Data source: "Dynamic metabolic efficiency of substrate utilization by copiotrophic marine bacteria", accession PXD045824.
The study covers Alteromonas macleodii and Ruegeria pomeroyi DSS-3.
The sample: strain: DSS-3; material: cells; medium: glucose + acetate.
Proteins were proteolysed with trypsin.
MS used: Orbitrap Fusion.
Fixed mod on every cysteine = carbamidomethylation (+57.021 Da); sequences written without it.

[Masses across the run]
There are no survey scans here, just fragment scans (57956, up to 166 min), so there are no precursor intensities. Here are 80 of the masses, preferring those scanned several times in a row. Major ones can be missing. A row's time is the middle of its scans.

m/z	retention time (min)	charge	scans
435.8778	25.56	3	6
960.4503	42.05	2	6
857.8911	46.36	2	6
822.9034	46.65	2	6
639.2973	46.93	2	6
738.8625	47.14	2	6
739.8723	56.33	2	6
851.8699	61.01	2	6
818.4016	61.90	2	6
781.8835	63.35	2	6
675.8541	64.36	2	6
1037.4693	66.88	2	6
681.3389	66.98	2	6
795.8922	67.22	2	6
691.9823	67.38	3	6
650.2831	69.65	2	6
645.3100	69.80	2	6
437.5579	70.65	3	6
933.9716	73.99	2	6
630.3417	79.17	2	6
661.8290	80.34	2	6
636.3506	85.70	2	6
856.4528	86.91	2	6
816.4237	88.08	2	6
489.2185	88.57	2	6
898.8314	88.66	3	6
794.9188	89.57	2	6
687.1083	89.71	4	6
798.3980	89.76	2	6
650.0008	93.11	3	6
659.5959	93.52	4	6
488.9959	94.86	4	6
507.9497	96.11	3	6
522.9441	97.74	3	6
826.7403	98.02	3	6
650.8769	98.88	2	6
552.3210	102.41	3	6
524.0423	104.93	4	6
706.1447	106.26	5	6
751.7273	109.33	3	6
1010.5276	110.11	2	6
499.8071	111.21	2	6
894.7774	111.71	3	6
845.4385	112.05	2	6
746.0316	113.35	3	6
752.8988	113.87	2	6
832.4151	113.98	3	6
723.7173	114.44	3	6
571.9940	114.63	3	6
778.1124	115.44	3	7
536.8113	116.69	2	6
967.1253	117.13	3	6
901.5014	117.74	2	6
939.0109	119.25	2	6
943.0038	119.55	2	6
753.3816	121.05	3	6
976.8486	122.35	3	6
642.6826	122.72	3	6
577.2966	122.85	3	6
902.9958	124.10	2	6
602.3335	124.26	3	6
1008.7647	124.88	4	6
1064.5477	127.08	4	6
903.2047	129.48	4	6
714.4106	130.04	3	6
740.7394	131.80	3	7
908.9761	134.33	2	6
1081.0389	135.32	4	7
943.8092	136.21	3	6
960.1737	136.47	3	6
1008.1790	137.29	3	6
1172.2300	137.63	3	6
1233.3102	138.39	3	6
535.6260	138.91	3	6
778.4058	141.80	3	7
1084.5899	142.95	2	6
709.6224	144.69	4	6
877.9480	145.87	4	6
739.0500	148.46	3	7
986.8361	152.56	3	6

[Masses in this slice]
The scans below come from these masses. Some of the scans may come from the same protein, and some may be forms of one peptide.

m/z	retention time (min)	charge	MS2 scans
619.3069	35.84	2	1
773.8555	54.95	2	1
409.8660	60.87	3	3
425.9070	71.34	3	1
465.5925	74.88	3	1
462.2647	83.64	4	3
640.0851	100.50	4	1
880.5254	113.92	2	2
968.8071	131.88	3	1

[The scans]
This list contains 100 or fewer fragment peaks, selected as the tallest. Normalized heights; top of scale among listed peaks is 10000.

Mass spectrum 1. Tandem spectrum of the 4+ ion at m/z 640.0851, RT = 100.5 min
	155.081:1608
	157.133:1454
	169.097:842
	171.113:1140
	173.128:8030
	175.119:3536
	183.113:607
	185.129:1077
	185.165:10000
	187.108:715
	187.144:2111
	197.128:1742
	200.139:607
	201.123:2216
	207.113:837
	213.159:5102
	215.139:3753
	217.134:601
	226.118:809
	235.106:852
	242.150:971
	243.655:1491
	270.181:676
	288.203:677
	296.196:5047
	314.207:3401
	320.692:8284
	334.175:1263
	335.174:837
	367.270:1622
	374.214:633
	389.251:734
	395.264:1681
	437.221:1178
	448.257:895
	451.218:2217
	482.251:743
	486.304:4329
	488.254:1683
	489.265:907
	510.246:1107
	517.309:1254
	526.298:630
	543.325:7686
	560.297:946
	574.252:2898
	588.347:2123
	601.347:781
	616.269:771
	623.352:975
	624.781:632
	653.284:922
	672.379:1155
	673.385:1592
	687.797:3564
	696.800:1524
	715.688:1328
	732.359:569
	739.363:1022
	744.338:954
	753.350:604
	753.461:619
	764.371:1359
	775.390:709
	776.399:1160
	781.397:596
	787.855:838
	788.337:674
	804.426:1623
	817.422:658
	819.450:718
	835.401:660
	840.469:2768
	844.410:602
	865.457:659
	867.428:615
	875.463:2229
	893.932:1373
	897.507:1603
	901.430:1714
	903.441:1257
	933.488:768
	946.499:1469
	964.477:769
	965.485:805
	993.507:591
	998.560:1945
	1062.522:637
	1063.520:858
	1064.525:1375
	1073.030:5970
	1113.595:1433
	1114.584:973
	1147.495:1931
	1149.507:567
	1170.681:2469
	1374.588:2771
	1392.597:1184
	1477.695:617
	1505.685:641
Interpreted peaks: 175.119 y1 +R | 288.203 y2 +L | 389.251 y3 +T | 486.304 y4 +P | 243.655 y4++ | 543.325 y5 +G | 320.692 y6++ +P | 753.461 y7 +L | 897.507 y9 +GS | 998.560 y10 +T | 1113.595 y11 +D | 1073.030 y19++ | 715.688 y19+++ | 213.159 b2 +VL | 314.207 b3 +T | 482.251 b12+++ | 526.298 y5-NH3 | 623.352 y6-NH3 | 1064.525 y19-NH3++ | 296.196 b3-H2O | 395.264 b4-H2O | 893.932 b16-H2O++ | 185.165 a2 | 155.081 int PG | 169.097 int PA | 173.128 int TV-CO | 183.113 int TV-H2O | 187.144 int LT-CO | 197.128 int VP | 201.123 int TV | 207.113 int AY-CO | 215.139 int LT | 235.106 int AY | 764.371 int PAYRFE
Candidate: VLTVPAYRFEHMDTGSLPGPTLR [0.99]

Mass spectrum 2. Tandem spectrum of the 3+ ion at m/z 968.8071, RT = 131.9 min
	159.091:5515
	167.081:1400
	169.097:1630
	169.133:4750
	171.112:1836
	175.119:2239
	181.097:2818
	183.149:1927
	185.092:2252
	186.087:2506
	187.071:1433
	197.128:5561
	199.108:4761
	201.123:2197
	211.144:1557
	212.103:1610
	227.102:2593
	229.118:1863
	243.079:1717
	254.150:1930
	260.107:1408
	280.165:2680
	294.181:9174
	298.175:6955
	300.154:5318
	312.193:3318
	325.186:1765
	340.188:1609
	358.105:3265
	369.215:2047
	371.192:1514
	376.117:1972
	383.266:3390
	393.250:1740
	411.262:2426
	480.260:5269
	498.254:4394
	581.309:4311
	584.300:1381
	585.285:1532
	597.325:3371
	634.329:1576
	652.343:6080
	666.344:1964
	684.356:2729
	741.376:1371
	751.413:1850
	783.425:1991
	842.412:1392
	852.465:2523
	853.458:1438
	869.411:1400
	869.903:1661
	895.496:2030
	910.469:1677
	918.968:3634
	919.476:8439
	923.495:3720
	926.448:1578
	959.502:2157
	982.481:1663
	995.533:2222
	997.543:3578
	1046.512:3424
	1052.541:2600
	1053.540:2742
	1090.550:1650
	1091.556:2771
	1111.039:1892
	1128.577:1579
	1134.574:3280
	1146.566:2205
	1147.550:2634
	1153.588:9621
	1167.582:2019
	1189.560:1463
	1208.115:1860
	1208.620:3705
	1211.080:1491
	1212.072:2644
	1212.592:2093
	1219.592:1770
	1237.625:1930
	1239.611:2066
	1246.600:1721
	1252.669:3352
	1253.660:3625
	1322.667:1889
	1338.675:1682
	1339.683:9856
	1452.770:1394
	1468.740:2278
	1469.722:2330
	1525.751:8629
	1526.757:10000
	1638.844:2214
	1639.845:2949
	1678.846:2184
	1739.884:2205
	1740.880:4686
Interpreted peaks: 175.119 y1 +R | 869.411 y16++ | 982.481 y18++ +LL | 1046.512 y20++ +GA | 1111.039 y21++ +E | 1146.566 y22++ +A | 1211.080 y23++ +E | 1246.600 y24++ +A | 300.154 b3 +IAD | 684.356 b7 | 666.344 b7-H2O
Candidate: IADLAEAEGALLFNAGAEESALRDAACR [0.90]
Probable co-eluting peptide: VPTLGESVTEATVATWFK (2+), giving 197.128 b2 | 294.181 y2 | 298.175 b3 | 411.262 b4 | 480.260 y3 | 581.309 y4 | 597.325 b6 | 652.343 y5 | 751.413 y6 | 783.425 b8 | 852.465 y7 | 923.495 y8 | 1052.541 y9 | 1153.588 y10 | 1339.683 y12 | 1468.740 y13 | 1525.751 y14 | 1638.844 y15 | 1739.884 y16

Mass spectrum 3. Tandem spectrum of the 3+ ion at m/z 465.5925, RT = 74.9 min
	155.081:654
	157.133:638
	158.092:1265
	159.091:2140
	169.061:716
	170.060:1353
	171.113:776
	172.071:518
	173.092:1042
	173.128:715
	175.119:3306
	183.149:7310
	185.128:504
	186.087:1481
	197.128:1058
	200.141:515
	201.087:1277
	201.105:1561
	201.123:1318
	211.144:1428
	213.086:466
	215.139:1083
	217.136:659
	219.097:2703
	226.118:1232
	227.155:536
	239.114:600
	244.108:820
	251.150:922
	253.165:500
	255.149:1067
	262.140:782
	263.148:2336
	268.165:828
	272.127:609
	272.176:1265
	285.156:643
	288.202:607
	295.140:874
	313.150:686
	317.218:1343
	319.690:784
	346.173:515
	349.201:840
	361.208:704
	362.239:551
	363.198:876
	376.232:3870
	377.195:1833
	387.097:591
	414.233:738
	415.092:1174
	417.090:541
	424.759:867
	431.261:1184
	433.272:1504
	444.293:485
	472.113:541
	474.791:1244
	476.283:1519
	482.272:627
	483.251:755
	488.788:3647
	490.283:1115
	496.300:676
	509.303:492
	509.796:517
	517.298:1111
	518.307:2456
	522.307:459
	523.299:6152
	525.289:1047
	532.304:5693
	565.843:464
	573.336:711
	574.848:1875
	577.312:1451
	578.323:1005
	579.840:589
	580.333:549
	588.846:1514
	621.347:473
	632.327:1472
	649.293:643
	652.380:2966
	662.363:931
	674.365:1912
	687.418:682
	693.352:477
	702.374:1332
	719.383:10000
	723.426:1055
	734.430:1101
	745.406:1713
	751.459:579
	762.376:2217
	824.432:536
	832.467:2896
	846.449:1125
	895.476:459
Interpreted peaks: 175.119 y1 +R | 377.195 y3 +AM | 490.283 y4 +L | 577.312 y5 +S | 674.365 y6 +P | 745.406 y7 +A | 846.449 y8 +T | 662.363 y12++ | 186.087 b2 +AN | 483.251 y9-H2O++ | 169.061 b2-NH3 | 158.092 a2
Candidate: ANLLHTAPSLAMR [0.90]

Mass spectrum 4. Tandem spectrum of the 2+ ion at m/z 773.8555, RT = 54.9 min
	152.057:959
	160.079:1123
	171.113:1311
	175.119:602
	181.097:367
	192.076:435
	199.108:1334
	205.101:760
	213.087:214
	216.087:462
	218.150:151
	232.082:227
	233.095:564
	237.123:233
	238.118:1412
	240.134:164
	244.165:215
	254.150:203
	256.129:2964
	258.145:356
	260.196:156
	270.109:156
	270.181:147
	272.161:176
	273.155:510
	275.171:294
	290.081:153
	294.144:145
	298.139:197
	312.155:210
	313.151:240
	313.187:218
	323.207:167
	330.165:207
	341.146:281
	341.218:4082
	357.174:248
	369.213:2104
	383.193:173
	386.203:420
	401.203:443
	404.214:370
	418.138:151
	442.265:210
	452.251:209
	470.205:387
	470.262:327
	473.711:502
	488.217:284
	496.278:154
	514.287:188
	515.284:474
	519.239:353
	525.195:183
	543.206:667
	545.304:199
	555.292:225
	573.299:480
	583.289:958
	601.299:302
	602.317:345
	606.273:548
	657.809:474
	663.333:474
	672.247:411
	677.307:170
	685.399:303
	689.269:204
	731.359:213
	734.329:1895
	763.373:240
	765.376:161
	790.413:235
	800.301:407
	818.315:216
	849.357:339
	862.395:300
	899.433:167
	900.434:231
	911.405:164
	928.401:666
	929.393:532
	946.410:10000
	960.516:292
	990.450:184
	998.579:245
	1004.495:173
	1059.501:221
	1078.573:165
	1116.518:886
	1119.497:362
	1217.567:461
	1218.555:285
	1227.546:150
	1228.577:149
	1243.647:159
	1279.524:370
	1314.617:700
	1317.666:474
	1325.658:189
Interpreted peaks: 275.171 y2 +QK | 404.214 y3 +E | 519.239 y4 +D | 606.273 y5 +S | 677.307 y6 +A | 734.329 y7 +G | 849.357 y8 +D | 946.410 y9 +P | 473.711 y9++ | 1059.501 y10 +I | 1116.518 y11 +G | 1217.567 y12 +T | 1314.617 y13 +P | 657.809 y13++ | 233.095 b2 +MT | 488.217 b5 +PTG | 601.299 b6 +I | 258.145 y2-NH3 | 386.203 y3-H2O | 928.401 y9-H2O | 929.393 y9-NH3 | 470.205 b5-H2O | 583.289 b6-H2O | 205.101 a2 | 171.113 int GI | 181.097 int TP-H2O | 199.108 int TP | 213.087 int PD | 238.118 int PTG-H2O | 254.150 int TGI-H2O | 256.129 int PTG | 270.109 int PDG | 272.161 int TGI | 341.146 int PDGA | 357.174 int TPTG | 369.213 int PTGI | 383.193 int GIPD | 543.206 int PDGASD
Candidate: MTPTGIPDGASDEQK [0.99]

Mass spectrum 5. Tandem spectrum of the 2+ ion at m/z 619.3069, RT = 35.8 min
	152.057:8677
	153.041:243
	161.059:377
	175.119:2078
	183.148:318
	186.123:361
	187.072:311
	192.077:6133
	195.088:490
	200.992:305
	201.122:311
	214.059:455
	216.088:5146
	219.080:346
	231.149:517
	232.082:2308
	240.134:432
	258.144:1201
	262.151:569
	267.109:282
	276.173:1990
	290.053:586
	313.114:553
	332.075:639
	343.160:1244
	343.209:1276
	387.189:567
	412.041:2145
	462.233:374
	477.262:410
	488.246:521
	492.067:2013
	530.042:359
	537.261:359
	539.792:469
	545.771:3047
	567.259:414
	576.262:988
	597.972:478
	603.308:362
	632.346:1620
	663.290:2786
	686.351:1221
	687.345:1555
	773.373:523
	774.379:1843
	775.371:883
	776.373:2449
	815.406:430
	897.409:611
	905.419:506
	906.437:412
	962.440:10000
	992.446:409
Interpreted peaks: 576.262 y5 | 663.290 y6 +S | 776.373 y7 +I | 905.419 y8 +E | 545.771 y10++ +KG | 276.173 b2 +FK | 462.233 b4 +GE | 962.440 b9 | 258.144 y2-H2O | 387.189 y3-H2O | 537.261 y10-NH3++ | 815.406 b8-H2O
Candidate: FKGEISGNEEK [0.99]

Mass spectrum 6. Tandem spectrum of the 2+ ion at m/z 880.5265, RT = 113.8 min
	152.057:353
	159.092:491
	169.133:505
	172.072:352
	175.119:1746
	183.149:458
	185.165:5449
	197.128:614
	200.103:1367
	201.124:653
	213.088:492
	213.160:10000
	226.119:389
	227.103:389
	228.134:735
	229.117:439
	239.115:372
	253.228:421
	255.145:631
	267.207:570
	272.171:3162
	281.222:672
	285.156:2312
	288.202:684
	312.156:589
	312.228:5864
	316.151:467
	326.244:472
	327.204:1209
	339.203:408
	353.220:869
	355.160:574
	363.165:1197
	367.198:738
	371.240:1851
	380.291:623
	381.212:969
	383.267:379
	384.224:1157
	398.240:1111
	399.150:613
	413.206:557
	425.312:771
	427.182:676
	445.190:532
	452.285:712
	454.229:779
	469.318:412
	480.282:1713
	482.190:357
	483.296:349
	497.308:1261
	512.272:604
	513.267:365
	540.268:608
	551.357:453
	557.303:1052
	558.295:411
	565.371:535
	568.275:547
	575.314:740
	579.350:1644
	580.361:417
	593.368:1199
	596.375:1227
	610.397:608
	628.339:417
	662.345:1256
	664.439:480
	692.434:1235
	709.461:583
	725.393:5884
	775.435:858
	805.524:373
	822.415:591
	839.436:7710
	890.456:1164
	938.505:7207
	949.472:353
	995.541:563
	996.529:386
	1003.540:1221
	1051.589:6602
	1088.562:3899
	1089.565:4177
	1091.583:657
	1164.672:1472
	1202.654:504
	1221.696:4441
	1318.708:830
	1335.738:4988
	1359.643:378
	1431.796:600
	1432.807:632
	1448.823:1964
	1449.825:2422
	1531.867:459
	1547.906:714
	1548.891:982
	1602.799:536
Interpreted peaks: 175.119 y1 +R | 272.171 y2 +P | 371.240 y3 +V | 557.303 y5 +GE | 628.339 y6 +A | 725.393 y7 +P | 839.436 y8 +N | 938.505 y9 +V | 1051.589 y10 +L | 1164.672 y11 +L | 1221.696 y12 +G | 1335.738 y13 +N | 1448.823 y14 +L | 213.160 b2 +VI | 312.228 b3 +V | 425.312 b4 +L | 596.375 b6 +NG | 709.461 b7 +L | 255.145 y2-NH3 | 822.415 y8-NH3 | 1318.708 y13-NH3 | 1431.796 y14-NH3 | 579.350 b6-NH3 | 692.434 b7-NH3 | 805.524 b8-NH3 | 185.165 a2 | 169.133 int VP-CO | 172.072 int NG | 197.128 int VP | 201.124 int EV-CO | 226.119 int PAG | 228.134 int LN | 229.117 int EV | 285.156 int LNG | 326.244 int IVL | 327.204 int VLN | 355.160 int PAGE | 383.267 int GLLV | 384.224 int VLNG | 398.240 int LNGL | 454.229 int PAGEV | 1432.807 y14-NH3 iso1 | 1449.825 y14 iso1
Candidate: VIVLNGLLVNPAGEVPR [0.99]
Probable co-eluting peptide: AQYYPVSEVPEGDTVLDISGTELR (3+), giving 200.103 b2 | 288.202 y2 | 363.165 b3 | 575.314 y5 | 662.345 y6 | 775.435 y7 | 890.456 y8 | 1003.540 y9

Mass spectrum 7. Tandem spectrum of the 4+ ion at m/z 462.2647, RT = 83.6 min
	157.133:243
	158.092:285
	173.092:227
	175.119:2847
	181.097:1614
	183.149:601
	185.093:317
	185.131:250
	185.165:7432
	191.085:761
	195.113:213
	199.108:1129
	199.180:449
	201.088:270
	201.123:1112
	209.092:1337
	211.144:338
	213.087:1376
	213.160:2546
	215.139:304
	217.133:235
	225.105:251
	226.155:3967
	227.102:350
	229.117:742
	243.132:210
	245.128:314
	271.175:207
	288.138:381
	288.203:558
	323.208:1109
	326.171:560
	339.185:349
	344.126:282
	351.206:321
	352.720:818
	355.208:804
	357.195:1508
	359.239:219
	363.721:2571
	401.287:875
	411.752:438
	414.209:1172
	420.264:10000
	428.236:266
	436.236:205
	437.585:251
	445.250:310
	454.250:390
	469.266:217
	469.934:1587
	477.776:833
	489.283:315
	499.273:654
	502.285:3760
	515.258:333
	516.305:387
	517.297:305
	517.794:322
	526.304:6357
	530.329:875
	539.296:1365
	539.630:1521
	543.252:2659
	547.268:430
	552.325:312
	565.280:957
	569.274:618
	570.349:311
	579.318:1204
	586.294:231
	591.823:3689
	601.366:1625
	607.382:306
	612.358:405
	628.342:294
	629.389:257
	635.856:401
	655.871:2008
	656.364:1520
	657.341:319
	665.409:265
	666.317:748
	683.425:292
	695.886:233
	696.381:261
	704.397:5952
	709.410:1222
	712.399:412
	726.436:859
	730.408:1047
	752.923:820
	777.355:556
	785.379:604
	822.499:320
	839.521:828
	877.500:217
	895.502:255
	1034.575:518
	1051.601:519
Interpreted peaks: 175.119 y1 +R | 516.305 y4 +ANR | 629.389 y5 +I | 726.436 y6 +P | 363.721 y6++ | 839.521 y7 +L | 420.264 y7++ | 477.776 y8++ +D | 1051.601 y9 +P | 526.304 y9++ | 351.206 y9+++ | 591.823 y10++ +M | 655.871 y11++ +K | 437.585 y11+++ | 704.397 y12++ +P | 469.934 y12+++ | 752.923 y13++ +P | 502.285 y13+++ | 213.160 b2 +LV | 158.092 y1-NH3 | 428.236 y3-NH3 | 499.273 y4-NH3 | 612.358 y5-NH3 | 709.410 y6-NH3 | 355.208 y6-NH3++ | 822.499 y7-NH3 | 411.752 y7-NH3++ | 469.266 y8-NH3++ | 1034.575 y9-NH3 | 517.297 y9-H2O++ | 517.794 y9-NH3++ | 695.886 y12-NH3++ | 185.165 a2 | 183.149 int LP-CO | 185.093 int PD-CO | 195.113 int PP | 199.108 int EP-CO | 201.123 int VE-CO | 209.092 int EP-H2O | 211.144 int LP | 213.087 int PD | 226.155 int PK | 227.102 int EP | 229.117 int VE | 323.208 int PPK | 326.171 int VEP | 344.126 int MPD | 357.195 int PKM | 454.250 int PPKM | 552.325 int PIANR | 569.274 int PKMPD | 696.381 y12-NH3++ iso1
Candidate: LVEPPKMPDLPIANRR [0.99]

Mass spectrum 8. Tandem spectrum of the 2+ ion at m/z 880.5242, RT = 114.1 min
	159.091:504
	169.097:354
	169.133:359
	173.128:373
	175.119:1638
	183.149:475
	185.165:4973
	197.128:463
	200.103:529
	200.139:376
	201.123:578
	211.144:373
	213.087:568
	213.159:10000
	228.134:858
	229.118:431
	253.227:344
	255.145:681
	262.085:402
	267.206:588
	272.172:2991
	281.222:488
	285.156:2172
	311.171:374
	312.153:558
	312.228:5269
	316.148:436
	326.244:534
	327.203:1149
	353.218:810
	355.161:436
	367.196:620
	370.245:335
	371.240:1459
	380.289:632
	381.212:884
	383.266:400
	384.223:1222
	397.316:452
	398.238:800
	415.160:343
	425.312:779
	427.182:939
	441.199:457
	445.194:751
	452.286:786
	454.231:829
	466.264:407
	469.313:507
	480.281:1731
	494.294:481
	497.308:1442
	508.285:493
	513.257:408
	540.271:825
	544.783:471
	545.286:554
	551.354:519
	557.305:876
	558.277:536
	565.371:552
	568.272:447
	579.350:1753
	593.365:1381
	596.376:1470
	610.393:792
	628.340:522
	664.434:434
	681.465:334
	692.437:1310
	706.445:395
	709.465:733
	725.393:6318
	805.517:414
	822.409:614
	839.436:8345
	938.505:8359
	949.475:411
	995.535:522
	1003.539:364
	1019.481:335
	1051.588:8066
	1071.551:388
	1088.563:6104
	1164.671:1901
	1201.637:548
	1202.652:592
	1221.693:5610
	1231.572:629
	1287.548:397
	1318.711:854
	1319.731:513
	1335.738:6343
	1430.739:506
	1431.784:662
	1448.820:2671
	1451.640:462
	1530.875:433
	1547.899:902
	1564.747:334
Same precursor as scan 6 and at about the same time. Recurring here: scan 6's y7, y8, y9, y10, y11, y12, y13 and y14.
Interpreted peaks: 175.119 y1 +R | 272.172 y2 +P | 371.240 y3 +V | 557.305 y5 +GE | 628.340 y6 +A | 725.393 y7 +P | 839.436 y8 +N | 938.505 y9 +V | 1051.588 y10 +L | 1164.671 y11 +L | 1221.693 y12 +G | 1335.738 y13 +N | 1448.820 y14 +L | 1547.899 y15 +V | 213.159 b2 +VI | 312.228 b3 +V | 425.312 b4 +L | 596.376 b6 +NG | 709.465 b7 +L | 255.145 y2-NH3 | 822.409 y8-NH3 | 1318.711 y13-NH3 | 1431.784 y14-NH3 | 1530.875 y15-NH3 | 579.350 b6-NH3 | 692.437 b7-NH3 | 805.517 b8-NH3 | 185.165 a2 | 397.316 a4 | 681.465 a7 | 169.097 int PA | 169.133 int VP-CO | 197.128 int VP | 200.139 int LN-CO | 201.123 int EV-CO | 228.134 int LN | 229.118 int EV | 285.156 int LNG | 311.171 int VNP | 326.244 int IVL | 327.203 int VLN | 355.161 int PAGE | 383.266 int GLLV | 384.223 int VLNG | 398.238 int LNGL | 454.231 int PAGEV
Candidate: VIVLNGLLVNPAGEVPR [0.99]

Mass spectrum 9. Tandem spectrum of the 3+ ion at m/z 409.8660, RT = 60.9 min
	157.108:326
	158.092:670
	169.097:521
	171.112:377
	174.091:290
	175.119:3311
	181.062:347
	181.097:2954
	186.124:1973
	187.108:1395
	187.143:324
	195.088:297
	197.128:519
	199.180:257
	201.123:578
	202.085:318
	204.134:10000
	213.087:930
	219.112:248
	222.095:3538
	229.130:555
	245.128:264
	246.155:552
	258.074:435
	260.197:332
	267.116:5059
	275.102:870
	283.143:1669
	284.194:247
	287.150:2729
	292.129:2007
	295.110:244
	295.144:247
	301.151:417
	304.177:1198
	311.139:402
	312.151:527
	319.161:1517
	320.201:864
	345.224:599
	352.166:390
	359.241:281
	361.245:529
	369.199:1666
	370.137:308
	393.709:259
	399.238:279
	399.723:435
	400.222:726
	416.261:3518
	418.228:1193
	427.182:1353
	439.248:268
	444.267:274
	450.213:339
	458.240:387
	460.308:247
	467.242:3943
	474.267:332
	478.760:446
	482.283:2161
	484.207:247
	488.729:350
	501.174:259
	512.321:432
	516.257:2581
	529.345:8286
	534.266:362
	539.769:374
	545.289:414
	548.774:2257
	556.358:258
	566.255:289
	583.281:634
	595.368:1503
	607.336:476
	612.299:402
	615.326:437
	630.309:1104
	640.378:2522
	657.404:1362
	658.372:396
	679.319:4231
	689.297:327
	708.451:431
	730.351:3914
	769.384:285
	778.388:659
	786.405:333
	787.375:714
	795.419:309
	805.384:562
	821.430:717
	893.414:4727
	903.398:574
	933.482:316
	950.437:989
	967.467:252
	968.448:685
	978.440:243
Interpreted peaks: 204.134 y2 +GK | 319.161 y3 +D | 418.228 y4 +V | 630.309 y6 +PD | 786.405 y7 +R | 393.709 y7++ | 933.482 y8 +F | 467.242 y8++ | 548.774 y9++ +Y | 295.110 b2 +MY | 186.124 y2-H2O | 187.108 y2-NH3 | 301.151 y3-H2O | 400.222 y4-H2O | 612.299 y6-H2O | 769.384 y7-NH3 | 458.240 y8-H2O++ | 539.769 y9-H2O++ | 267.116 a2 | 427.182 int PDVD | 516.257 int FRPD
Candidate: MYFRPDVDGK [0.99]

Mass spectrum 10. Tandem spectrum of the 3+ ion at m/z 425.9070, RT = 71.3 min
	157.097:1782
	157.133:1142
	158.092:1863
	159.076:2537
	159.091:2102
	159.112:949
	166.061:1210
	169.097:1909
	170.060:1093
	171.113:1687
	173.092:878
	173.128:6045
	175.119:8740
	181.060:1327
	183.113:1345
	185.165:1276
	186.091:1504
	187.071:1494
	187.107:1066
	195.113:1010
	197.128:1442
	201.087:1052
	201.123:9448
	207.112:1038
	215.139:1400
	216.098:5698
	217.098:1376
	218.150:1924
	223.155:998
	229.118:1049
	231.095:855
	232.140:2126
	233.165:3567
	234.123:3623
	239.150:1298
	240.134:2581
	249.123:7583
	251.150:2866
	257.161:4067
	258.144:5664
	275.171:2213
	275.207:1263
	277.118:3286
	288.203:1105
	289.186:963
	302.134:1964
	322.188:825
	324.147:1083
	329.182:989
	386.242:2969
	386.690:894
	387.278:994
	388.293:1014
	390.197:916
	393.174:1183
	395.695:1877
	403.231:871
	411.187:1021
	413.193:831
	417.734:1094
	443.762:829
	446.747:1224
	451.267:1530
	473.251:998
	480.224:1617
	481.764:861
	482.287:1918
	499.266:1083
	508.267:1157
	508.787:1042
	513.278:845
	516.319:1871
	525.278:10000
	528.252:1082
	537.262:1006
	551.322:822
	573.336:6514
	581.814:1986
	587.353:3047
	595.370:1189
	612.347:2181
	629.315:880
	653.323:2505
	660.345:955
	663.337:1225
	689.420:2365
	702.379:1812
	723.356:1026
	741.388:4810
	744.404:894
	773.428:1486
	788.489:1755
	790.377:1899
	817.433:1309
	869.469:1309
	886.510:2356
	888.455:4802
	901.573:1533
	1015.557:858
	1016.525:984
Interpreted peaks: 275.171 y2 +QK | 1015.557 y8 | 581.814 y9++ +F | 390.197 b3 +IFE | 773.428 b6 +LNR | 886.510 b7 +I | 443.762 b7++ | 257.161 y2-H2O | 258.144 y2-NH3 | 869.469 y7-NH3 | 499.266 y8-H2O++ | 233.165 a2
Candidate: IFELNRIDQK [0.90]
Probable co-eluting peptide: GVSQLVSVDLKK (3+), giving 157.097 b2 | 275.207 y2 | 388.293 y3 | 689.420 y6 | 788.489 y7 | 901.573 y8

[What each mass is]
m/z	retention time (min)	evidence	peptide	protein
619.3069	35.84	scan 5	FKGEISGNEEK	Muticopper oxidase domain protein (Q5LM92)
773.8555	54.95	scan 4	MTPTGIPDGASDEQK	Muticopper oxidase domain protein (Q5LM92)
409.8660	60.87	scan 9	MYFRPDVDGK	Muticopper oxidase domain protein (Q5LM92)
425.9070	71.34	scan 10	IFELNRIDQK	Muticopper oxidase domain protein (Q5LM92)
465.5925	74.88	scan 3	ANLLHTAPSLAMR	Uncharacterized protein (Q5LTA0)
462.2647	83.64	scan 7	LVEPPKMPDLPIANRR	Muticopper oxidase domain protein (Q5LM92)
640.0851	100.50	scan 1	VLTVPAYRFEHMDTGSLPGPTLR	Muticopper oxidase domain protein (Q5LM92)
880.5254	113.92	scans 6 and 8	VIVLNGLLVNPAGEVPR	Muticopper oxidase domain protein (Q5LM92)
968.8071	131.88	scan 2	IADLAEAEGALLFNAGAEESALRDAACR	Uncharacterized protein (Q5LTA0)

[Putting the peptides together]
- Scans 1, 4, 5, 6, 7, 8, 9 and 10: 7 peptides of Muticopper oxidase domain protein (SPO3671, Q5LM92). These scans cover residues 66-88, 103-117, 216-232, 374-389, 393-403, 428-437 and 496-505 of its 553 residues.
- Scans 2 and 3: 2 peptides of Uncharacterized protein (SPO1514, Q5LTA0). These scans cover residues 116-156 of its 393 residues.